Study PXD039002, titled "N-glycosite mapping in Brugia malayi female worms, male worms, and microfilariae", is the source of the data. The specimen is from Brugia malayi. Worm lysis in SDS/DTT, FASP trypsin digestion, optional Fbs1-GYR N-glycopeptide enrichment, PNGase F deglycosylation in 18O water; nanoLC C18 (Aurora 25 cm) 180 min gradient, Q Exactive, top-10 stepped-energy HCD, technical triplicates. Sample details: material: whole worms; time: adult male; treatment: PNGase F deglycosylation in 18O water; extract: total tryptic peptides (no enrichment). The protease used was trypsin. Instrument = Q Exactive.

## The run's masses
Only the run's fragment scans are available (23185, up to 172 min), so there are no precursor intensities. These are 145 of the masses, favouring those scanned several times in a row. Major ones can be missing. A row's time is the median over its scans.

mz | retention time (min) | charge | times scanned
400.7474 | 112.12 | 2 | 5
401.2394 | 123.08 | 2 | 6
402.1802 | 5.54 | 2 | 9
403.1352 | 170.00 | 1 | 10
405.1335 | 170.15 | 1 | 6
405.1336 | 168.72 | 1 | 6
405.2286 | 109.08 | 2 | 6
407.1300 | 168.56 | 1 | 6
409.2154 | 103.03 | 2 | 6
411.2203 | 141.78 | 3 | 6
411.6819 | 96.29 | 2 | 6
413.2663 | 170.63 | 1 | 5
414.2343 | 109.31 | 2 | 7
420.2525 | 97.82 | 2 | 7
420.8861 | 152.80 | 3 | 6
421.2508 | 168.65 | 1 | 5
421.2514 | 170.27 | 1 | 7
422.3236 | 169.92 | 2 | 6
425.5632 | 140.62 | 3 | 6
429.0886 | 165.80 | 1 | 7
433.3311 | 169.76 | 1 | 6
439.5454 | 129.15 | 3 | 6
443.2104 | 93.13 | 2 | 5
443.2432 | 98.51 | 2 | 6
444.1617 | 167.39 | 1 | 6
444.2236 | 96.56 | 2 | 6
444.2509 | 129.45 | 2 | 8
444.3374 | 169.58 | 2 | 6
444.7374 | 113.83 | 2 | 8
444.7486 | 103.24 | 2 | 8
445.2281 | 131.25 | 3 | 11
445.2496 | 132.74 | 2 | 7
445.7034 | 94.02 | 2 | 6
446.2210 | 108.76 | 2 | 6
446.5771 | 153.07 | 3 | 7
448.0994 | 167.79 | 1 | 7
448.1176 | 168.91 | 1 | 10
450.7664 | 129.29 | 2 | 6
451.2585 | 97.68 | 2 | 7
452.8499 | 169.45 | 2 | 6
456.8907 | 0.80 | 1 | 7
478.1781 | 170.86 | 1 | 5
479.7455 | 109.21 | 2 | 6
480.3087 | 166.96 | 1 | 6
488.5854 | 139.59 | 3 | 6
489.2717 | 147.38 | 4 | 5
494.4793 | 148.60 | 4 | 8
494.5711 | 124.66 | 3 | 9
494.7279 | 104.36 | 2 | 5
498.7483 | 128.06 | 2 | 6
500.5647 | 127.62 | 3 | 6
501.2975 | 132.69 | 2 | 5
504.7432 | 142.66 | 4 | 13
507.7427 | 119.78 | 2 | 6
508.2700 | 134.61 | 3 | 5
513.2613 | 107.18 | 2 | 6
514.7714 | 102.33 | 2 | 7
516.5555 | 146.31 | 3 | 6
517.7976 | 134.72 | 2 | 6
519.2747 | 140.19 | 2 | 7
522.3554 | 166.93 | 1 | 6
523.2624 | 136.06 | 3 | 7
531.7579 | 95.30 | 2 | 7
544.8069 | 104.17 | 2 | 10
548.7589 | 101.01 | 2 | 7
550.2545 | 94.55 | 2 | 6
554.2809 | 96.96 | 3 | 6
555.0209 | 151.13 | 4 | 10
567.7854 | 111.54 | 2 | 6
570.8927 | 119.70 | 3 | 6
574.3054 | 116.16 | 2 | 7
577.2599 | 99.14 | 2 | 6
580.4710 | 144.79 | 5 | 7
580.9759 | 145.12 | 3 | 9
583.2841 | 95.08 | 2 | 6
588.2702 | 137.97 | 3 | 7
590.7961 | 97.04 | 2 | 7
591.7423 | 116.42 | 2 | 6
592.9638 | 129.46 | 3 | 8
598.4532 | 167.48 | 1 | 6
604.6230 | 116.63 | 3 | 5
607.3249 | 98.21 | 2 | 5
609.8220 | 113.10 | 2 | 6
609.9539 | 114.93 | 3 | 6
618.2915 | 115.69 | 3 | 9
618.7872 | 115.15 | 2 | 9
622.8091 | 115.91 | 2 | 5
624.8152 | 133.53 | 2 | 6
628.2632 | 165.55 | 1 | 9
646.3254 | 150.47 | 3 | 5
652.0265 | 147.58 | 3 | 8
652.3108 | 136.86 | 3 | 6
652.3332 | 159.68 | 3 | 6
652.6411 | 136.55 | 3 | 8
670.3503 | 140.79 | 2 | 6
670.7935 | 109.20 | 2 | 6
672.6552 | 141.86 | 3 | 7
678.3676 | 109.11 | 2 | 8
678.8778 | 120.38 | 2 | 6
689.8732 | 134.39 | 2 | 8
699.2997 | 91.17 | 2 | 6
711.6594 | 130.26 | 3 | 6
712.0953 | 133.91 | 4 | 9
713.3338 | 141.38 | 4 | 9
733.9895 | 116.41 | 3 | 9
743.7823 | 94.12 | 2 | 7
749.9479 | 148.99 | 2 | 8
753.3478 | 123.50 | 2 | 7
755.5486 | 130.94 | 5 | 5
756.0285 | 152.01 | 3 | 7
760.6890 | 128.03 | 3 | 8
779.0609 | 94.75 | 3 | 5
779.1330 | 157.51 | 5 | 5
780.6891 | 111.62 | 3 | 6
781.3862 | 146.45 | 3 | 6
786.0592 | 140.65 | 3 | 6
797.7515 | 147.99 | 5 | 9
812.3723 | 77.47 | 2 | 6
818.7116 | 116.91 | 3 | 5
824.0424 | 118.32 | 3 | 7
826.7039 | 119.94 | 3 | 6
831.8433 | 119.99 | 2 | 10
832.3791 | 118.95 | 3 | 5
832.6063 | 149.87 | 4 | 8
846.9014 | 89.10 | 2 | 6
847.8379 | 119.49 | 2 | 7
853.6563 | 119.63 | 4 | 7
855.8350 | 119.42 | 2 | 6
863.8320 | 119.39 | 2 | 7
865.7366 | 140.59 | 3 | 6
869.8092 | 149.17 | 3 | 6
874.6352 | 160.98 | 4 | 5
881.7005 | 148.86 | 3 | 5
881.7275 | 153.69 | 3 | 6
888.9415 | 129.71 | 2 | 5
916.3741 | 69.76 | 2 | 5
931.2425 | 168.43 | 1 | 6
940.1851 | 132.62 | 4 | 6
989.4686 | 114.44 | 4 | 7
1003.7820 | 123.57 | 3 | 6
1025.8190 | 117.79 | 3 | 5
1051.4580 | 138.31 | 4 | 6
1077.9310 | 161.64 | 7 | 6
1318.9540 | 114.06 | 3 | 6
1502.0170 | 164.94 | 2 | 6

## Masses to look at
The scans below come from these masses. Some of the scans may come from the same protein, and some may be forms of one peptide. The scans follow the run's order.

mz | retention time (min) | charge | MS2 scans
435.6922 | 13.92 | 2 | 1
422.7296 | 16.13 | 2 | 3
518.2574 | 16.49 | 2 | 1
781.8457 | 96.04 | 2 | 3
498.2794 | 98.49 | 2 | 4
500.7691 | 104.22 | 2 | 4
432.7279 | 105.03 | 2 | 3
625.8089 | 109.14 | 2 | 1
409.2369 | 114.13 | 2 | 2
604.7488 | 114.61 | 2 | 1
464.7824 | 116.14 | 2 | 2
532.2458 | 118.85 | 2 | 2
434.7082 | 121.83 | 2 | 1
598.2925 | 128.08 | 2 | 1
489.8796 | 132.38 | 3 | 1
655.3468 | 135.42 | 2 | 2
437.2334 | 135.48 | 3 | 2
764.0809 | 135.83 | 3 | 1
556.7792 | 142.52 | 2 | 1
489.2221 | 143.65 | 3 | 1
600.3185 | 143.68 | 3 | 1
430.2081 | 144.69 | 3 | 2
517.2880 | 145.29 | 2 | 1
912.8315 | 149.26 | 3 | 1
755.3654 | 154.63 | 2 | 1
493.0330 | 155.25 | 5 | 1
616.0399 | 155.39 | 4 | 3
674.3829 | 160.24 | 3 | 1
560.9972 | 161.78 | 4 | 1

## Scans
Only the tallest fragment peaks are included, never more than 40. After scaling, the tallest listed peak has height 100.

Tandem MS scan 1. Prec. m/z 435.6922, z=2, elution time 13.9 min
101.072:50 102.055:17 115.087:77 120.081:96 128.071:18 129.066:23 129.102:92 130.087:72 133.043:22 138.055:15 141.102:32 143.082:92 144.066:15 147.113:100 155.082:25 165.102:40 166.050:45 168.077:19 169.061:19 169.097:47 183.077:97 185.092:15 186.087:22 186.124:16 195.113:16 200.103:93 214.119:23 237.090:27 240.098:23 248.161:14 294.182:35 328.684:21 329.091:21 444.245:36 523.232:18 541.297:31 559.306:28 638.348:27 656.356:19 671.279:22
Interpretation: no reliable match

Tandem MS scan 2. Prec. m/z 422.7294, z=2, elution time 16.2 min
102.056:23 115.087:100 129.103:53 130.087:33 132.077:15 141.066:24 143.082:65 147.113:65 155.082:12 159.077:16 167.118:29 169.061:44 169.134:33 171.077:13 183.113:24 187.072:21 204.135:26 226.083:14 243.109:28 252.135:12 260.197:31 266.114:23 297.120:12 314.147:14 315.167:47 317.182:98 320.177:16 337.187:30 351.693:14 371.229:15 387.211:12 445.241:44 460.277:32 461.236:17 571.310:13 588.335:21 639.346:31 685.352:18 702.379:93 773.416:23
Interpretation: AANQAELK
Estimated probability: 99%
Competing matches: -
Fragment ions:
| m/z | ion |
|---|---|
| 147.113 | y_1+ |
| 260.197 | y_2+ |
| 460.277 | y_4+ |
| 588.335 | y_5+ |
| 702.379 | y_6+ |
| 351.693 | y_6++ |
| 773.416 | y_7+ |
| 387.211 | y_7++ |
| 143.082 | b_2+ |
| 129.103 | y_1-H2O+ |
| 130.087 | y_1-NH3+ |
| 371.229 | y_3-H2O+ |
| 571.310 | y_5-NH3+ |
| 685.352 | y_6-NH3+ |
| 115.087 | a_2+ |
| 243.109 | internal NQ |
| 314.147 | internal ANQ |
| 102.056 | imm E |

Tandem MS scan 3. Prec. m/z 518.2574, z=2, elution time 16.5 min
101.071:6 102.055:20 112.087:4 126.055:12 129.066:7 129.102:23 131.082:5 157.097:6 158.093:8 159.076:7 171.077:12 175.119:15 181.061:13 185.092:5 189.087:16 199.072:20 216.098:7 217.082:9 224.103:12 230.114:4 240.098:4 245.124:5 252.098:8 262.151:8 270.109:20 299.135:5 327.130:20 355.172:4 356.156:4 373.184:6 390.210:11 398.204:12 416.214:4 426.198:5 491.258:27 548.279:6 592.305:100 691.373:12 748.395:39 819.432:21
Interpretation: ESAGVTTQSR
Estimated probability: 99%
Competing matches: -
Fragment ions:
| m/z | ion |
|---|---|
| 175.119 | y_1+ |
| 262.151 | y_2+ |
| 390.210 | y_3+ |
| 491.258 | y_4+ |
| 592.305 | y_5+ |
| 691.373 | y_6+ |
| 748.395 | y_7+ |
| 819.432 | y_8+ |
| 217.082 | b_2+ |
| 158.093 | y_1-NH3+ |
| 245.124 | y_2-NH3+ |
| 373.184 | y_3-NH3+ |
| 199.072 | b_2-H2O+ |
| 270.109 | b_3-H2O+ |
| 327.130 | b_4-H2O+ |
| 426.198 | b_5-H2O+ |
| 102.055 | a_1+ |
| 189.087 | a_2+ |
| 129.066 | internal AG |
| 129.102 | internal GV-CO |
| 131.082 | internal SA-CO |
| 157.097 | internal GV |
| 159.076 | internal SA |
| 216.098 | internal QS |
| 230.114 | internal TQ |
| 101.071 | imm Q |
| 112.087 | imm R-NH3 |

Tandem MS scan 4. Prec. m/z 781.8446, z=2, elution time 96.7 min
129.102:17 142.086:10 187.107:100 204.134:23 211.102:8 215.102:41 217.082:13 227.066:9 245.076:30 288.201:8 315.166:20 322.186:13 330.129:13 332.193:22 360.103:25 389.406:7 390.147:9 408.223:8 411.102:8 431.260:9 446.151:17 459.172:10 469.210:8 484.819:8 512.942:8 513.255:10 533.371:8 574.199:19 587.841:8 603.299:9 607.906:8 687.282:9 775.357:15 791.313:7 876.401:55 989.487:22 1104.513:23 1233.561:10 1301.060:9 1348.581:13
Interpretation: DVDEDITNDDVQGK
Estimated probability: 99%
Competing matches: -
Fragment ions:
| m/z | ion |
|---|---|
| 204.134 | y_2+ |
| 332.193 | y_3+ |
| 431.260 | y_4+ |
| 775.357 | y_7+ |
| 876.401 | y_8+ |
| 989.487 | y_9+ |
| 1104.513 | y_10+ |
| 1233.561 | y_11+ |
| 1348.581 | y_12+ |
| 215.102 | b_2+ |
| 330.129 | b_3+ |
| 459.172 | b_4+ |
| 574.199 | b_5+ |
| 687.282 | b_6+ |
| 129.102 | y_1-H2O+ |
| 315.166 | y_3-NH3+ |
| 187.107 | a_2+ |
| 217.082 | internal DE-CO |
| 227.066 | internal DE-H2O |
| 245.076 | internal DE |
| 360.103 | internal DED |
| 446.151 | internal TNDD |

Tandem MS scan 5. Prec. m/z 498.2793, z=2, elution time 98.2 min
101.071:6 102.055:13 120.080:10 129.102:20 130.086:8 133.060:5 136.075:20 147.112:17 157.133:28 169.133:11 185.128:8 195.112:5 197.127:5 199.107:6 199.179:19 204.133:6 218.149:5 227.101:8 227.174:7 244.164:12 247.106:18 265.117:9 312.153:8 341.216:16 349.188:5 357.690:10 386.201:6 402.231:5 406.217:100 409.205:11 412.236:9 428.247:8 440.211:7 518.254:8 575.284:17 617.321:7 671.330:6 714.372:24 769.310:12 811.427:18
Interpretation: ALPPVDQQK
Estimated probability: 99%
Competing matches: -
Fragment ions:
| m/z | ion |
|---|---|
| 147.112 | y_1+ |
| 518.254 | y_4+ |
| 617.321 | y_5+ |
| 714.372 | y_6+ |
| 357.690 | y_6++ |
| 811.427 | y_7+ |
| 406.217 | y_7++ |
| 185.128 | b_2+ |
| 129.102 | y_1-H2O+ |
| 130.086 | y_1-NH3+ |
| 386.201 | y_3-NH3+ |
| 157.133 | a_2+ |
| 169.133 | internal PV-CO |
| 195.112 | internal PP |
| 197.127 | internal PV |
| 312.153 | internal PVD |
| 409.205 | internal PPVD |
| 440.211 | internal PVDQ |
| 101.071 | imm Q |

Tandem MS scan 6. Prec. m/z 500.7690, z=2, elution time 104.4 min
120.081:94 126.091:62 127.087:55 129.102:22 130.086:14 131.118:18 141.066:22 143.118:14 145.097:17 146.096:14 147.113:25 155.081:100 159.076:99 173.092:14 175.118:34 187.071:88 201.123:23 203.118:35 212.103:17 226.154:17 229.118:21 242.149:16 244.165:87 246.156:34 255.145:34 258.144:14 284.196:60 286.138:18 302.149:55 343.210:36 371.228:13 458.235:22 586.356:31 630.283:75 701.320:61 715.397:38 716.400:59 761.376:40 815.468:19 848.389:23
Interpretation: DAVEASALPK
Estimated probability: 99%
Competing matches: -
Fragment ions:
| m/z | ion |
|---|---|
| 147.113 | y_1+ |
| 244.165 | y_2+ |
| 586.356 | y_6+ |
| 715.397 | y_7+ |
| 187.071 | b_2+ |
| 286.138 | b_3+ |
| 129.102 | y_1-H2O+ |
| 130.086 | y_1-NH3+ |
| 226.154 | y_2-H2O+ |
| 159.076 | a_2+ |
| 258.144 | a_3+ |

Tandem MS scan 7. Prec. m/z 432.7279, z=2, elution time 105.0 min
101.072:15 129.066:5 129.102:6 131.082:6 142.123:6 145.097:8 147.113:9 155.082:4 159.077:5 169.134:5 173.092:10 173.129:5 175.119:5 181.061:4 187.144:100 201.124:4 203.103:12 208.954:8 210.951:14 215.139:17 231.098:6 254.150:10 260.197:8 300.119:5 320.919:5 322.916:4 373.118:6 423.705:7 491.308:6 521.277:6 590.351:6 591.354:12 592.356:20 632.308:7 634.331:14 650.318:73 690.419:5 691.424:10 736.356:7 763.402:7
Interpretation: TIEC[Carbamidomethyl]TIK
Estimated probability: 99%
Competing matches: -
Fragment ions:
| m/z | ion |
|---|---|
| 147.113 | y_1+ |
| 260.197 | y_2+ |
| 521.277 | y_4+ |
| 650.318 | y_5+ |
| 763.402 | y_6+ |
| 215.139 | b_2+ |
| 129.102 | y_1-H2O+ |
| 632.308 | y_5-H2O+ |
| 187.144 | a_2+ |

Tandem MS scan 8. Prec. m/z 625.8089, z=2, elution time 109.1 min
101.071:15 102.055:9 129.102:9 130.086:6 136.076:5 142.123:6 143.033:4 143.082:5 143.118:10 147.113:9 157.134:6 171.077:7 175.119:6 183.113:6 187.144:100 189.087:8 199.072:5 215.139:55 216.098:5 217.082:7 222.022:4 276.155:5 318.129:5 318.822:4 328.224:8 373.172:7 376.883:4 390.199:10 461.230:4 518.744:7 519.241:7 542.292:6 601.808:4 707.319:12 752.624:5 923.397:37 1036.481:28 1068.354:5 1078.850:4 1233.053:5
Interpretation: TLISETSENEK
Estimated probability: 99%
Competing matches: -
Fragment ions:
| m/z | ion |
|---|---|
| 147.113 | y_1+ |
| 276.155 | y_2+ |
| 390.199 | y_3+ |
| 519.241 | y_4+ |
| 707.319 | y_6+ |
| 923.397 | y_8+ |
| 1036.481 | y_9+ |
| 518.744 | y_9++ |
| 215.139 | b_2+ |
| 328.224 | b_3+ |
| 129.102 | y_1-H2O+ |
| 130.086 | y_1-NH3+ |
| 373.172 | y_3-NH3+ |
| 187.144 | a_2+ |
| 171.077 | internal TS-H2O |
| 189.087 | internal TS |
| 199.072 | internal SE-H2O |
| 217.082 | internal SE |
| 318.129 | internal SET |
| 102.055 | imm E |

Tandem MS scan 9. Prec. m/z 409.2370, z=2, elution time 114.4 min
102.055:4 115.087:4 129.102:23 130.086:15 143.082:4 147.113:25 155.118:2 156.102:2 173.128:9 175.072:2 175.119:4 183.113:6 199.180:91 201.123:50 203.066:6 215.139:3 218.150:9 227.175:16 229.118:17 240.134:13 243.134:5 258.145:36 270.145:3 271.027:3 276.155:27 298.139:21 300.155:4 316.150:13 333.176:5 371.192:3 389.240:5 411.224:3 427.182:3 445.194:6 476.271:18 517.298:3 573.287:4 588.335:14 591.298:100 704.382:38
Interpretation: LIDSIEK
Estimated probability: 95%
Competing matches: -
Fragment ions:
| m/z | ion |
|---|---|
| 147.113 | y_1+ |
| 276.155 | y_2+ |
| 389.240 | y_3+ |
| 476.271 | y_4+ |
| 591.298 | y_5+ |
| 704.382 | y_6+ |
| 227.175 | b_2+ |
| 129.102 | y_1-H2O+ |
| 130.086 | y_1-NH3+ |
| 258.145 | y_2-H2O+ |
| 573.287 | y_5-H2O+ |
| 411.224 | b_4-H2O+ |
| 199.180 | a_2+ |
| 173.128 | internal SI-CO |
| 175.072 | internal DS-CO |
| 183.113 | internal SI-H2O |
| 201.123 | internal SI |
| 203.066 | internal DS |
| 215.139 | internal IE-CO |
| 229.118 | internal ID |
| 243.134 | internal IE |
| 298.139 | internal IDS-H2O |
| 316.150 | internal IDS |
| 445.194 | internal DSIE |
| 102.055 | imm E |

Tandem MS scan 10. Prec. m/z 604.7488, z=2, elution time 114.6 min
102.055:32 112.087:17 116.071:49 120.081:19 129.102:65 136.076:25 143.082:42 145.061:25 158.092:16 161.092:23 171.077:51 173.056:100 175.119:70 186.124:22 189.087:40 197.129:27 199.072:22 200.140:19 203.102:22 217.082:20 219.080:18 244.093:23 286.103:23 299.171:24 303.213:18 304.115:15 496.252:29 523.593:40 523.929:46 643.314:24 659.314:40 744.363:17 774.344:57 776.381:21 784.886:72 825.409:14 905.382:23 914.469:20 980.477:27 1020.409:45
Interpretation: STDMDYSFSR
Estimated probability: 99%
Competing matches: -
Fragment ions:
| m/z | ion |
|---|---|
| 175.119 | y_1+ |
| 496.252 | y_4+ |
| 659.314 | y_5+ |
| 774.344 | y_6+ |
| 905.382 | y_7+ |
| 1020.409 | y_8+ |
| 189.087 | b_2+ |
| 304.115 | b_3+ |
| 158.092 | y_1-NH3+ |
| 171.077 | b_2-H2O+ |
| 286.103 | b_3-H2O+ |
| 161.092 | a_2+ |
| 112.087 | imm R-NH3 |
| 120.081 | imm F |
| 136.076 | imm Y |

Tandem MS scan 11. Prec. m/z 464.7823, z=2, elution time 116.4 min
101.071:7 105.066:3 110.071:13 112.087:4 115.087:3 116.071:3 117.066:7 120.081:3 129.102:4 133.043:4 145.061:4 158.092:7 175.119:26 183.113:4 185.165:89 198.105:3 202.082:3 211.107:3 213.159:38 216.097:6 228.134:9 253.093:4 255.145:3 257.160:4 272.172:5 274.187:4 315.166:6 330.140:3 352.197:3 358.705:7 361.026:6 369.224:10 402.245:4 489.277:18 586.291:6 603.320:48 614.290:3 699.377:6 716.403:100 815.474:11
Interpretation: LVINSQVR
Estimated probability: 99%
Competing matches: -
Fragment ions:
| m/z | ion |
|---|---|
| 175.119 | y_1+ |
| 274.187 | y_2+ |
| 402.245 | y_3+ |
| 489.277 | y_4+ |
| 603.320 | y_5+ |
| 716.403 | y_6+ |
| 358.705 | y_6++ |
| 815.474 | y_7+ |
| 213.159 | b_2+ |
| 158.092 | y_1-NH3+ |
| 257.160 | y_2-NH3+ |
| 586.291 | y_5-NH3+ |
| 699.377 | y_6-NH3+ |
| 185.165 | a_2+ |
| 202.082 | internal NS |
| 216.097 | internal SQ |
| 228.134 | internal IN |
| 315.166 | internal INS |
| 330.140 | internal NSQ |
| 101.071 | imm Q |
| 112.087 | imm R-NH3 |

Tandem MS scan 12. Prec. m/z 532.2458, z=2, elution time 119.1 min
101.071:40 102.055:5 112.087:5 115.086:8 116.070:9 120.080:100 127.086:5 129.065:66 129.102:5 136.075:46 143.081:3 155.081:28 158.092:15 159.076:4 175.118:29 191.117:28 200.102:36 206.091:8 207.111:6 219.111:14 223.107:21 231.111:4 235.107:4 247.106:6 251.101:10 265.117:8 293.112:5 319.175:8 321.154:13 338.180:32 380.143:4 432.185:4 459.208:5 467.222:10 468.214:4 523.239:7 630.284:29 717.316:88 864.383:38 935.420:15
Interpretation: GAAFSYEYR
Estimated probability: 99%
Competing matches: -
Fragment ions:
| m/z | ion |
|---|---|
| 175.118 | y_1+ |
| 338.180 | y_2+ |
| 467.222 | y_3+ |
| 630.284 | y_4+ |
| 717.316 | y_5+ |
| 864.383 | y_6+ |
| 935.420 | y_7+ |
| 468.214 | y_7++ |
| 129.065 | b_2+ |
| 200.102 | b_3+ |
| 158.092 | y_1-NH3+ |
| 321.154 | y_2-NH3+ |
| 459.208 | y_7-H2O++ |
| 101.071 | a_2+ |
| 523.239 | precursor-H2O++ |
| 115.086 | internal AA-CO |
| 143.081 | internal AA |
| 191.117 | internal AF-CO |
| 207.111 | internal FS-CO |
| 219.111 | internal AF |
| 223.107 | internal SY-CO |
| 235.107 | internal FS |
| 251.101 | internal SY |
| 265.117 | internal YE-CO |
| 293.112 | internal YE |
| 380.143 | internal SYE |
| 102.055 | imm E |
| 112.087 | imm R-NH3 |
| 120.080 | imm F |
| 136.075 | imm Y |

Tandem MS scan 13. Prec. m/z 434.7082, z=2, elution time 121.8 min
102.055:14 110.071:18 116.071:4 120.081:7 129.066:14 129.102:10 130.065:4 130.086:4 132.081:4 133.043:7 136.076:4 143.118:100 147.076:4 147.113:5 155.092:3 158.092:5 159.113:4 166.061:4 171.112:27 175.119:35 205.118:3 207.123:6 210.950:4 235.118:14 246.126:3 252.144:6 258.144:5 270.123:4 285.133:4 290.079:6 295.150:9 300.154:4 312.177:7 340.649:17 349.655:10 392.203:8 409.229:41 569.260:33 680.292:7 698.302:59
Interpretation: GIEC[Carbamidomethyl]PHR
Estimated probability: 99%
Competing matches: -
Fragment ions:
| m/z | ion |
|---|---|
| 175.119 | y_1+ |
| 312.177 | y_2+ |
| 409.229 | y_3+ |
| 569.260 | y_4+ |
| 285.133 | y_4++ |
| 698.302 | y_5+ |
| 349.655 | y_5++ |
| 171.112 | b_2+ |
| 300.154 | b_3+ |
| 158.092 | y_1-NH3+ |
| 295.150 | y_2-NH3+ |
| 392.203 | y_3-NH3+ |
| 680.292 | y_5-H2O+ |
| 340.649 | y_5-H2O++ |
| 143.118 | a_2+ |
| 207.123 | internal PH-CO |
| 235.118 | internal PH |
| 290.079 | internal EC[Carbamidomethyl] |
| 102.055 | imm E |
| 110.071 | imm H |
| 133.043 | imm C(cam) |

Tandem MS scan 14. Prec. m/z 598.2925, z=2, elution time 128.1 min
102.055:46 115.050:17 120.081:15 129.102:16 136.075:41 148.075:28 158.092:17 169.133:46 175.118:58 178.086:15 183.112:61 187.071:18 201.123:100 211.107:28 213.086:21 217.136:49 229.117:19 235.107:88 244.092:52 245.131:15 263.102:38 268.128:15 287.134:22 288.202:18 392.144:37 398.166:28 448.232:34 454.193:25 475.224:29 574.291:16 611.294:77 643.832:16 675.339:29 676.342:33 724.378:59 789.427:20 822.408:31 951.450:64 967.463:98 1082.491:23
Interpretation: EVGGELYC[Carbamidomethyl]LR
Estimated probability: 99%
Competing matches: -
Fragment ions:
| m/z | ion |
|---|---|
| 175.118 | y_1+ |
| 288.202 | y_2+ |
| 448.232 | y_3+ |
| 611.294 | y_4+ |
| 724.378 | y_5+ |
| 967.463 | y_8+ |
| 229.117 | b_2+ |
| 158.092 | y_1-NH3+ |
| 211.107 | b_2-H2O+ |
| 268.128 | b_3-H2O+ |
| 454.193 | b_5-H2O+ |
| 102.055 | a_1+ |
| 201.123 | a_2+ |
| 115.050 | internal GG |
| 187.071 | internal GE |
| 244.092 | internal GGE |
| 136.075 | imm Y |

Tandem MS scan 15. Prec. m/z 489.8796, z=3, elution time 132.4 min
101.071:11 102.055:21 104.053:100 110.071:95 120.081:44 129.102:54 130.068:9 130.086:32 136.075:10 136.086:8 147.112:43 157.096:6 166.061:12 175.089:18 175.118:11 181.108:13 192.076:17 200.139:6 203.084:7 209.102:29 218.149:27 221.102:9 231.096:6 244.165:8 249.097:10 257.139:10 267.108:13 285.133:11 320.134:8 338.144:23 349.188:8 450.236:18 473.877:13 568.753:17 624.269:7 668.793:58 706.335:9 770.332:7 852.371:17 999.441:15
Interpretation: MAEHFGDTETMAK
Estimated probability: 99%
Competing matches: -
Fragment ions:
| m/z | ion |
|---|---|
| 147.112 | y_1+ |
| 218.149 | y_2+ |
| 349.188 | y_3+ |
| 450.236 | y_4+ |
| 852.371 | y_8+ |
| 999.441 | y_9+ |
| 568.753 | y_10++ |
| 668.793 | y_12++ |
| 203.084 | b_2+ |
| 129.102 | y_1-H2O+ |
| 130.086 | y_1-NH3+ |
| 200.139 | y_2-H2O+ |
| 624.269 | y_11-H2O++ |
| 175.089 | a_2+ |
| 231.096 | internal TE |
| 249.097 | internal EH-H2O |
| 257.139 | internal HF-CO |
| 267.108 | internal EH |
| 285.133 | internal HF |
| 320.134 | internal AEH-H2O |
| 338.144 | internal AEH |
| 102.055 | imm E |
| 104.053 | imm M |
| 110.071 | imm H |
| 120.081 | imm F |

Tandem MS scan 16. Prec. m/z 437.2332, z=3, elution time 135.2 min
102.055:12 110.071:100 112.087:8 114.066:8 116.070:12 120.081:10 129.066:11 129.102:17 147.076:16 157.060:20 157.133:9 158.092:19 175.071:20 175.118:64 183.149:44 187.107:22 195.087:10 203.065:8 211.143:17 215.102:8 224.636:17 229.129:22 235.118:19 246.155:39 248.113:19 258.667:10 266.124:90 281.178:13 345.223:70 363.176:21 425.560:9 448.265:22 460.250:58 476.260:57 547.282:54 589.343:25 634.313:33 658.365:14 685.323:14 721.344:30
Interpretation: AGHPILSSSDVAR
Estimated probability: 99%
Competing matches: -
Fragment ions:
| m/z | ion |
|---|---|
| 175.118 | y_1+ |
| 246.155 | y_2+ |
| 345.223 | y_3+ |
| 460.250 | y_4+ |
| 547.282 | y_5+ |
| 634.313 | y_6+ |
| 721.344 | y_7+ |
| 129.066 | b_2+ |
| 266.124 | b_3+ |
| 363.176 | b_4+ |
| 476.260 | b_5+ |
| 589.343 | b_6+ |
| 158.092 | y_1-NH3+ |
| 229.129 | y_2-NH3+ |
| 248.113 | b_3-H2O+ |
| 658.365 | b_7-H2O+ |
| 448.265 | a_5+ |
| 147.076 | internal SS-CO |
| 157.060 | internal SS-H2O |
| 175.071 | internal SS |
| 183.149 | internal PI-CO |
| 187.107 | internal DV-CO |
| 195.087 | internal GH |
| 203.065 | internal SD |
| 211.143 | internal PI |
| 215.102 | internal DV |
| 235.118 | internal HP |
| 110.071 | imm H |
| 112.087 | imm R-NH3 |

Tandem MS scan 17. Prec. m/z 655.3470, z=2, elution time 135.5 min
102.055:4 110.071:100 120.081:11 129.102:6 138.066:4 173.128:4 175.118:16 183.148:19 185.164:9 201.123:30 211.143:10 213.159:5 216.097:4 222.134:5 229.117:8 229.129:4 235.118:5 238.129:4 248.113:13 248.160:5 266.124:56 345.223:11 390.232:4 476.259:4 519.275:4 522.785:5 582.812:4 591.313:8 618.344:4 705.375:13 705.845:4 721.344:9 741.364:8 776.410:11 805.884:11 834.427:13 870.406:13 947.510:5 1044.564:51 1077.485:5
The same neutral mass as scan 16, at another charge and at about the same time. Shared peaks include scan 16's b_3+, b_5+, y_1+, y_3+ and y_7+.
Interpretation: AGHPILSSSDVAR
Estimated probability: 99%
Competing matches: -
Fragment ions:
| m/z | ion |
|---|---|
| 175.118 | y_1+ |
| 345.223 | y_3+ |
| 721.344 | y_7+ |
| 834.427 | y_8+ |
| 947.510 | y_9+ |
| 1044.564 | y_10+ |
| 522.785 | y_10++ |
| 591.313 | y_11++ |
| 266.124 | b_3+ |
| 476.259 | b_5+ |
| 229.129 | y_2-NH3+ |
| 248.113 | b_3-H2O+ |
| 238.129 | a_3+ |
| 173.128 | internal LS-CO |
| 183.148 | internal PI-CO |
| 201.123 | internal LS |
| 211.143 | internal PI |
| 235.118 | internal HP |
| 110.071 | imm H |

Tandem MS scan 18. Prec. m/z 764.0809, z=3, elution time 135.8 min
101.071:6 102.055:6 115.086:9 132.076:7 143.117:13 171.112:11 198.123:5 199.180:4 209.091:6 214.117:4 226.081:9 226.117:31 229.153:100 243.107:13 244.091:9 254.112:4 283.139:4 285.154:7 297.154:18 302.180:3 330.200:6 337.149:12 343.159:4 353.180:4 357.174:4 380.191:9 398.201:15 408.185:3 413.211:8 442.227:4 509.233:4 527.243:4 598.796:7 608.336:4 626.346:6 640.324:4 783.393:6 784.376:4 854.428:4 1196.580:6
Interpretation: AVNQPSSVAVNEILIEPQATPI
Estimated probability: 90%
Competing matches: -
Fragment ions:
| m/z | ion |
|---|---|
| 229.153 | y_2+ |
| 330.200 | y_3+ |
| 626.346 | y_6+ |
| 171.112 | b_2+ |
| 285.154 | b_3+ |
| 413.211 | b_4+ |
| 783.393 | b_8+ |
| 854.428 | b_9+ |
| 1196.580 | b_12+ |
| 608.336 | y_6-H2O+ |
| 143.117 | a_2+ |
| 198.123 | internal QP-CO |
| 214.117 | internal VN |
| 226.081 | internal NE-H2O |
| 226.117 | internal QP |
| 243.107 | internal NQ |
| 244.091 | internal NE |
| 297.154 | internal PQA |
| 343.159 | internal VNE |
| 357.174 | internal NEI |
| 398.201 | internal PQAT |
| 442.227 | internal PSSVA |
| 101.071 | imm Q |
| 102.055 | imm E |

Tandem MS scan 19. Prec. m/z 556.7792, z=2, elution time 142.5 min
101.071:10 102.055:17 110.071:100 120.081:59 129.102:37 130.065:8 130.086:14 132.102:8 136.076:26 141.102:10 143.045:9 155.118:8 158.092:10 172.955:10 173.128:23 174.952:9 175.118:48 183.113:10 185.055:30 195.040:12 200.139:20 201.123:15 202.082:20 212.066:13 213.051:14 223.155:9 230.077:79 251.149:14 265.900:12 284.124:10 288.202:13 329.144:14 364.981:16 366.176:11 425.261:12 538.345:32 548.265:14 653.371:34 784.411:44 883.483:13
Interpretation: DNVMDLHLR
Estimated probability: 99%
Competing matches: -
Fragment ions:
| m/z | ion |
|---|---|
| 175.118 | y_1+ |
| 288.202 | y_2+ |
| 425.261 | y_3+ |
| 538.345 | y_4+ |
| 653.371 | y_5+ |
| 784.411 | y_6+ |
| 883.483 | y_7+ |
| 230.077 | b_2+ |
| 329.144 | b_3+ |
| 158.092 | y_1-NH3+ |
| 212.066 | b_2-H2O+ |
| 213.051 | b_2-NH3+ |
| 202.082 | a_2+ |
| 548.265 | precursor-NH3++ |
| 223.155 | internal LH-CO |
| 251.149 | internal LH |
| 366.176 | internal DLH |
| 110.071 | imm H |

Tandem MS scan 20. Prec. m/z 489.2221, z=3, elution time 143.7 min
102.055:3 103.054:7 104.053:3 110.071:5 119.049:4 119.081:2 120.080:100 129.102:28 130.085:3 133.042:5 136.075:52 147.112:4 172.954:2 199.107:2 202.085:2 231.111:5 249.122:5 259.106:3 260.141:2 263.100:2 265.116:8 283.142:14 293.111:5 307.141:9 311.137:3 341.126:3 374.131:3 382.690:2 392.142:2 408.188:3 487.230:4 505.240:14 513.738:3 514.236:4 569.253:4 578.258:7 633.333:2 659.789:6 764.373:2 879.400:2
Interpretation: FYEFDMKPTC[Carbamidomethyl]K
Estimated probability: 99%
Competing matches: -
Fragment ions:
| m/z | ion |
|---|---|
| 147.112 | y_1+ |
| 307.141 | y_2+ |
| 408.188 | y_3+ |
| 505.240 | y_4+ |
| 633.333 | y_5+ |
| 764.373 | y_6+ |
| 382.690 | y_6++ |
| 879.400 | y_7+ |
| 513.738 | y_8++ |
| 578.258 | y_9++ |
| 659.789 | y_10++ |
| 311.137 | b_2+ |
| 129.102 | y_1-H2O+ |
| 130.085 | y_1-NH3+ |
| 487.230 | y_4-H2O+ |
| 569.253 | y_9-H2O++ |
| 283.142 | a_2+ |
| 199.107 | internal PT |
| 260.141 | internal MK |
| 263.100 | internal FD |
| 265.116 | internal YE-CO |
| 293.111 | internal YE |
| 374.131 | internal EFD-H2O |
| 392.142 | internal EFD |
| 102.055 | imm E |
| 104.053 | imm M |
| 120.080 | imm F |
| 133.042 | imm C(cam) |
| 136.075 | imm Y |
| 514.236 | y_8++ M+1 |

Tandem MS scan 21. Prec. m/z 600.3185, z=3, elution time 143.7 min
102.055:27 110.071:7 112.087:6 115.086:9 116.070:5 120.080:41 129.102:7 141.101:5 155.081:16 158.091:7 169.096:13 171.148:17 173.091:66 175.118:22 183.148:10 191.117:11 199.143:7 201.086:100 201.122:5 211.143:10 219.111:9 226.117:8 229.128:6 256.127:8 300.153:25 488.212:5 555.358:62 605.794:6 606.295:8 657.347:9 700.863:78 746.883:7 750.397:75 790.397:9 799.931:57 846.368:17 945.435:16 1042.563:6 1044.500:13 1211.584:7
Interpretation: AEVVSDRPQFDPIVAR
Estimated probability: 90%
Competing matches: -
Fragment ions:
| m/z | ion |
|---|---|
| 175.118 | y_1+ |
| 555.358 | y_5+ |
| 1042.563 | y_9+ |
| 657.347 | y_11++ |
| 700.863 | y_12++ |
| 750.397 | y_13++ |
| 799.931 | y_14++ |
| 201.086 | b_2+ |
| 300.153 | b_3+ |
| 158.091 | y_1-NH3+ |
| 229.128 | y_2-NH3+ |
| 173.091 | a_2+ |
| 171.148 | internal VV-CO |
| 183.148 | internal PI-CO |
| 199.143 | internal VV |
| 211.143 | internal PI |
| 226.117 | internal PQ |
| 488.212 | internal PQFD |
| 102.055 | imm E |
| 112.087 | imm R-NH3 |
| 120.080 | imm F |

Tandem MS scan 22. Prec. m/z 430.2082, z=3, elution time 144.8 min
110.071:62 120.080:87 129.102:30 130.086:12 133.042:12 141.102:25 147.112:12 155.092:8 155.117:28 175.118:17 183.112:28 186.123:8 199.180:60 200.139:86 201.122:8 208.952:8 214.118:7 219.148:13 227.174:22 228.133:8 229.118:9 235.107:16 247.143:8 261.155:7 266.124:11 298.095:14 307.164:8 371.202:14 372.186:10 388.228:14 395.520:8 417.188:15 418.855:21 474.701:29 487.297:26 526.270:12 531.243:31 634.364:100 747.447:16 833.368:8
Interpretation: NILDFC[Carbamidomethyl]HQNK
Estimated probability: 99%
Competing matches: -
Fragment ions:
| m/z | ion |
|---|---|
| 147.112 | y_1+ |
| 261.155 | y_2+ |
| 526.270 | y_4+ |
| 833.368 | y_6+ |
| 417.188 | y_6++ |
| 474.701 | y_7++ |
| 531.243 | y_8++ |
| 228.133 | b_2+ |
| 129.102 | y_1-H2O+ |
| 130.086 | y_1-NH3+ |
| 371.202 | y_3-H2O+ |
| 372.186 | y_3-NH3+ |
| 200.139 | a_2+ |
| 201.122 | internal LD-CO |
| 229.118 | internal LD |
| 266.124 | internal HQ |
| 298.095 | internal C[Carbamidomethyl]H |
| 110.071 | imm H |
| 120.080 | imm F |
| 133.042 | imm C(cam) |
Probable second peptide in the scan: LLFVNVR (2+, m/z 430.77): y_1+ 175.118, b_2+ 227.174, y_3+ 388.228, y_4+ 487.297, y_5+ 634.364, y_6+ 747.447

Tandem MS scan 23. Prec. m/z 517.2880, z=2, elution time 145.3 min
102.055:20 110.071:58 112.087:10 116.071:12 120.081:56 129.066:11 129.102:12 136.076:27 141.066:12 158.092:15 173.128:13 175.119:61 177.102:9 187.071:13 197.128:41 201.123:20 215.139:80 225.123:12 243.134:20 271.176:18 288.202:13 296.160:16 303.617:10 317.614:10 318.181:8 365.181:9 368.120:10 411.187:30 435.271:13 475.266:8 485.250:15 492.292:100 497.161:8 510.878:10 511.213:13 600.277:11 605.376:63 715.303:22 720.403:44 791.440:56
Interpretation: ELADIGFLR
Estimated probability: 99%
Competing matches: -
Fragment ions:
| m/z | ion |
|---|---|
| 175.119 | y_1+ |
| 288.202 | y_2+ |
| 435.271 | y_3+ |
| 492.292 | y_4+ |
| 605.376 | y_5+ |
| 720.403 | y_6+ |
| 791.440 | y_7+ |
| 243.134 | b_2+ |
| 158.092 | y_1-NH3+ |
| 271.176 | y_2-NH3+ |
| 475.266 | y_4-NH3+ |
| 225.123 | b_2-H2O+ |
| 296.160 | b_3-H2O+ |
| 411.187 | b_4-H2O+ |
| 102.055 | a_1+ |
| 215.139 | a_2+ |
| 187.071 | internal AD |
| 318.181 | internal IGF |
| 112.087 | imm R-NH3 |
| 120.081 | imm F |

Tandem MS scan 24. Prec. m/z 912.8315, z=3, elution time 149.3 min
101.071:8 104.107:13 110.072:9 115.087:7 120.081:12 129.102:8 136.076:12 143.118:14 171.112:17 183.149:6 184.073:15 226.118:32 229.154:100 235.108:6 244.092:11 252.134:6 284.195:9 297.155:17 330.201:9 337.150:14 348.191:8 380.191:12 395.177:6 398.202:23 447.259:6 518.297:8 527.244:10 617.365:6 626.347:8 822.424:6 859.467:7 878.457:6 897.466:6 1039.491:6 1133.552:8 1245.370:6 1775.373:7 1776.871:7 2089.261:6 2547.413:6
Relative to scan 18, this peptide measures about 446.25 Da heavier. Shared peaks include that scan's b_2+, y_2+, y_3+ and y_6+. Moved by the same mass: that scan's b_4+ to 859.467 (b_8+ here).
Interpretation: AVLYAVNQPSSVAVNEILIEPQATPI
Estimated probability: 90%
Competing matches: -
Fragment ions:
| m/z | ion |
|---|---|
| 229.154 | y_2+ |
| 330.201 | y_3+ |
| 626.347 | y_6+ |
| 171.112 | b_2+ |
| 284.195 | b_3+ |
| 447.259 | b_4+ |
| 518.297 | b_5+ |
| 617.365 | b_6+ |
| 859.467 | b_8+ |
| 143.118 | a_2+ |
| 226.118 | internal QP |
| 235.108 | internal YA |
| 244.092 | internal NE |
| 297.155 | internal PQA |
| 348.191 | internal LYA |
| 398.202 | internal PQAT |
| 101.071 | imm Q |
| 136.076 | imm Y |

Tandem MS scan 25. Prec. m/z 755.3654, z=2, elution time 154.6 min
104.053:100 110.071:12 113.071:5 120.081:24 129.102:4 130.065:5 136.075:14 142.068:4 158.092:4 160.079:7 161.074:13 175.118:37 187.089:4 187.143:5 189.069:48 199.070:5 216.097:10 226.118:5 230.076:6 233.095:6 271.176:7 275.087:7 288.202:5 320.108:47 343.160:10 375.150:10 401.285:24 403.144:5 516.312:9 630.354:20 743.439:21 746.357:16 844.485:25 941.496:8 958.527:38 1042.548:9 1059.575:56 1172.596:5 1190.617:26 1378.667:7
Interpretation: MGMMTNTLNDLIR
Estimated probability: 99%
Competing matches: -
Fragment ions:
| m/z | ion |
|---|---|
| 175.118 | y_1+ |
| 288.202 | y_2+ |
| 401.285 | y_3+ |
| 516.312 | y_4+ |
| 630.354 | y_5+ |
| 743.439 | y_6+ |
| 844.485 | y_7+ |
| 958.527 | y_8+ |
| 1059.575 | y_9+ |
| 1190.617 | y_10+ |
| 1378.667 | y_12+ |
| 189.069 | b_2+ |
| 320.108 | b_3+ |
| 158.092 | y_1-NH3+ |
| 271.176 | y_2-NH3+ |
| 941.496 | y_8-NH3+ |
| 1042.548 | y_9-NH3+ |
| 1172.596 | y_10-H2O+ |
| 161.074 | a_2+ |
| 746.357 | precursor-H2O++ |
| 216.097 | internal TN |
| 230.076 | internal ND |
| 233.095 | internal MT |
| 343.160 | internal LND |
| 104.053 | imm M |

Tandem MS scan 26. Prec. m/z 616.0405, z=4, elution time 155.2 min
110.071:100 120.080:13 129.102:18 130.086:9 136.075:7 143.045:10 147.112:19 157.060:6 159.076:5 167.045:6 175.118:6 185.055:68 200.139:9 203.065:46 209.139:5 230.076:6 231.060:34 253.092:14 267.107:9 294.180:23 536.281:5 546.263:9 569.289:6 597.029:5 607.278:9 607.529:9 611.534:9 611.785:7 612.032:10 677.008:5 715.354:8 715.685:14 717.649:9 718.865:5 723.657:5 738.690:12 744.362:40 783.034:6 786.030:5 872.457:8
Interpretation: DDSDNLEHVDLAHQVNIHDFK
Estimated probability: 90%
Competing matches: -
Fragment ions:
| m/z | ion |
|---|---|
| 147.112 | y_1+ |
| 294.180 | y_2+ |
| 546.263 | y_4+ |
| 872.457 | y_7+ |
| 569.289 | y_9++ |
| 718.865 | y_12++ |
| 677.008 | y_17+++ |
| 715.354 | y_18+++ |
| 744.362 | y_19+++ |
| 231.060 | b_2+ |
| 129.102 | y_1-H2O+ |
| 130.086 | y_1-NH3+ |
| 203.065 | a_2+ |
| 611.534 | precursor-H2O++++ |
| 611.785 | precursor-NH3++++ |
| 230.076 | internal DN |
| 253.092 | internal HD |
| 267.107 | internal EH |
| 110.071 | imm H |
| 120.080 | imm F |
| 612.032 | precursor-NH3++++ M+1 |
| 715.685 | y_18+++ M+1 |

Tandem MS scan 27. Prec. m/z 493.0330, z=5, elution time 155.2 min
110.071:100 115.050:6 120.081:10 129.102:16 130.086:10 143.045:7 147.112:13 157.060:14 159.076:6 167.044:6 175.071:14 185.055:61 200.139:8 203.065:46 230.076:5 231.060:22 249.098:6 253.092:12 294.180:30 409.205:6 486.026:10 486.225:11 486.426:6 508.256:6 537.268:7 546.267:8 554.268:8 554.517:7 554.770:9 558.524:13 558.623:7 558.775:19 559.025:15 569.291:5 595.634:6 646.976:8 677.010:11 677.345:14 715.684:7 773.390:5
The same neutral mass as scan 26, at another charge and at about the same time. Shared peaks include that scan's b_2+, y_1+, y_2+, y_4+, y_9++ and y_17+++.
Interpretation: DDSDNLEHVDLAHQVNIHDFK
Estimated probability: 90%
Competing matches: -
Fragment ions:
| m/z | ion |
|---|---|
| 147.112 | y_1+ |
| 294.180 | y_2+ |
| 409.205 | y_3+ |
| 546.267 | y_4+ |
| 773.390 | y_6+ |
| 569.291 | y_9++ |
| 677.010 | y_17+++ |
| 231.060 | b_2+ |
| 129.102 | y_1-H2O+ |
| 130.086 | y_1-NH3+ |
| 203.065 | a_2+ |
| 230.076 | internal DN |
| 253.092 | internal HD |
| 110.071 | imm H |
| 120.081 | imm F |
| 677.345 | y_17+++ M+1 |

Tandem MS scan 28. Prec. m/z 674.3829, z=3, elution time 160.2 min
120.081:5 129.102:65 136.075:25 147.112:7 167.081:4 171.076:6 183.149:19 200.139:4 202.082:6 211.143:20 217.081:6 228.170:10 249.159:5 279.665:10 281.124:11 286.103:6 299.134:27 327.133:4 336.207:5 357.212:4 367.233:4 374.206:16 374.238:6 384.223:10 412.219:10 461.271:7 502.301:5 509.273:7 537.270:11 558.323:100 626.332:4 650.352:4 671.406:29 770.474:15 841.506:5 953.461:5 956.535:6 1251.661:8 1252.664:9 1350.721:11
Interpretation: VKPLYYLSTDAVIPSNLK
Estimated probability: 99%
Competing matches: -
Fragment ions:
| m/z | ion |
|---|---|
| 147.112 | y_1+ |
| 374.238 | y_3+ |
| 461.271 | y_4+ |
| 558.323 | y_5+ |
| 279.665 | y_5++ |
| 671.406 | y_6+ |
| 336.207 | y_6++ |
| 770.474 | y_7+ |
| 841.506 | y_8+ |
| 956.535 | y_9+ |
| 228.170 | b_2+ |
| 1251.661 | b_11+ |
| 626.332 | b_11++ |
| 1350.721 | b_12+ |
| 129.102 | y_1-H2O+ |
| 357.212 | y_3-NH3+ |
| 211.143 | b_2-NH3+ |
| 374.206 | b_6-NH3++ |
| 202.082 | internal SN |
| 217.081 | internal TD |
| 281.124 | internal PSN-H2O |
| 299.134 | internal PSN |
| 327.133 | internal YY |
| 412.219 | internal IPSN |
| 502.301 | internal KPLY |
| 537.270 | internal PLYY |
| 650.352 | internal PLYYL |
| 136.075 | imm Y |
| 1252.664 | b_11+ M+1 |

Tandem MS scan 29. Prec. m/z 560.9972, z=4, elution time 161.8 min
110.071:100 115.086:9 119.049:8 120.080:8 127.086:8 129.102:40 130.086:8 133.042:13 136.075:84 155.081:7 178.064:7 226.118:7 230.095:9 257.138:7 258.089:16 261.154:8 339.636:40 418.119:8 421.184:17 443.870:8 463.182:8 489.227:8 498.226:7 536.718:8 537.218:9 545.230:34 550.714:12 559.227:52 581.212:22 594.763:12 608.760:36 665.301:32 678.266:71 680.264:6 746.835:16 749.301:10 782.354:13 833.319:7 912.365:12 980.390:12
Interpretation: KYC[Carbamidomethyl]EHDFHVLYAPC[Carbamidomethyl]C[Carbamidomethyl]NK
Estimated probability: 99%
Competing matches: -
Fragment ions:
| m/z | ion |
|---|---|
| 261.154 | y_2+ |
| 421.184 | y_3+ |
| 581.212 | y_4+ |
| 678.266 | y_5+ |
| 339.636 | y_5++ |
| 749.301 | y_6+ |
| 912.365 | y_7+ |
| 833.319 | b_6+ |
| 980.390 | b_7+ |
| 559.227 | b_8++ |
| 608.760 | b_9++ |
| 665.301 | b_10++ |
| 443.870 | b_10+++ |
| 746.835 | b_11++ |
| 498.226 | b_11+++ |
| 782.354 | b_12++ |
| 129.102 | y_1-H2O+ |
| 130.086 | y_1-NH3+ |
| 550.714 | b_8-NH3++ |
| 230.095 | internal PC[Carbamidomethyl]-CO |
| 258.089 | internal PC[Carbamidomethyl] |
| 418.119 | internal PC[Carbamidomethyl]C[Carbamidomethyl] |
| 537.218 | internal HDFH |
| 110.071 | imm H |
| 120.080 | imm F |
| 133.042 | imm C(cam) |
| 136.075 | imm Y |

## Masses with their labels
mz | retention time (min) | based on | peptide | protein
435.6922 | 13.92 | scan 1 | unknown | -
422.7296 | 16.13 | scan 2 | AANQAELK | Fatty acid synthase (A0A4E9F532)
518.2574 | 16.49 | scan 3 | ESAGVTTQSR | Fatty acid synthase (A0A4E9F532)
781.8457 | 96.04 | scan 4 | DVDEDITNDDVQGK | Fatty acid synthase (A0A4E9F532)
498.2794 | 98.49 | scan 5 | ALPPVDQQK | Fatty acid synthase (A0A4E9F532)
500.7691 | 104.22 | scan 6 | DAVEASALPK | Fatty acid synthase (A0A4E9F532)
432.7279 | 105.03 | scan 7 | TIEC[Carbamidomethyl]TIK | Bm8924 (A0A7I4NNF9)
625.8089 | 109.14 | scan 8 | TLISETSENEK | Bm8924 (A0A7I4NNF9)
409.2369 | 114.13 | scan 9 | LIDSIEK | Fatty acid synthase (A0A4E9F532)
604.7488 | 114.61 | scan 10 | STDMDYSFSR | Fatty acid synthase (A0A4E9F532)
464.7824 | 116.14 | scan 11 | LVINSQVR | Fatty acid synthase (A0A4E9F532)
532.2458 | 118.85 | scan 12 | GAAFSYEYR | Fatty acid synthase (A0A4E9F532)
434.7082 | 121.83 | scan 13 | GIEC[Carbamidomethyl]PHR | Fatty acid synthase (A0A4E9F532)
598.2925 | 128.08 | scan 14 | EVGGELYC[Carbamidomethyl]LR | Bma-unc-97
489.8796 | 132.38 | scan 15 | MAEHFGDTETMAK | DUF1768 domain-containing protein (A0A4E9F275)
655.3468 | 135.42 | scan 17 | AGHPILSSSDVAR | Fatty acid synthase (A0A4E9F532)
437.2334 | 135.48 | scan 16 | AGHPILSSSDVAR | Fatty acid synthase (A0A4E9F532)
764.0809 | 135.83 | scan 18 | AVNQPSSVAVNEILIEPQATPI | Fatty acid synthase (A0A4E9F532)
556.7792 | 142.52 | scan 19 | DNVMDLHLR | Fatty acid synthase (A0A4E9F532)
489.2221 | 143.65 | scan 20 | FYEFDMKPTC[Carbamidomethyl]K | Bma-unc-97
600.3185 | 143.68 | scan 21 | AEVVSDRPQFDPIVAR | bma-sdhd-1
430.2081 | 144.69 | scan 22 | NILDFC[Carbamidomethyl]HQNK | Fatty acid synthase (A0A4E9F532)
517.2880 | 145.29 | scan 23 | ELADIGFLR | Bma-unc-97
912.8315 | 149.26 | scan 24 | AVLYAVNQPSSVAVNEILIEPQATPI | Fatty acid synthase (A0A4E9F532)
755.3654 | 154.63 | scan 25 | MGMMTNTLNDLIR | Fatty acid synthase (A0A4E9F532)
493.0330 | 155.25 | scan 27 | DDSDNLEHVDLAHQVNIHDFK | Fatty acid synthase (A0A4E9F532)
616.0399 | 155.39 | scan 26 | DDSDNLEHVDLAHQVNIHDFK | Fatty acid synthase (A0A4E9F532)
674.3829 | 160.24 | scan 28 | VKPLYYLSTDAVIPSNLK | Fatty acid synthase (A0A4E9F532)
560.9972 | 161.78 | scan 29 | KYC[Carbamidomethyl]EHDFHVLYAPC[Carbamidomethyl]C[Carbamidomethyl]NK | Bma-unc-97

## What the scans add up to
- Scans 2, 3, 4, 5, 6, 9, 10, 11, 12, 13, 16, 17, 18, 19, 22, 24, 25, 26, 27 and 28: 18 peptides of Fatty acid synthase (Bm2014, A0A4E9F532). These scans cover residues 11-18, 161-176, 505-523, 596-625, 630-639, 673-702, 760-801, 816-823 and 1200-1238 of its 1238 residues.
- Scans 7 and 8: 2 peptides of Bm8924 (Bm8924, A0A7I4NNF9). These scans cover residues 159-165 and 247-257 of its 499 residues.
- Scans 14, 20, 23 and 29: 4 peptides of LIM domain-containing protein (Bma-unc-97, A0A0J9XMT5). These scans cover residues 70-86, 116-124, 188-197 and 305-315 of its 364 residues.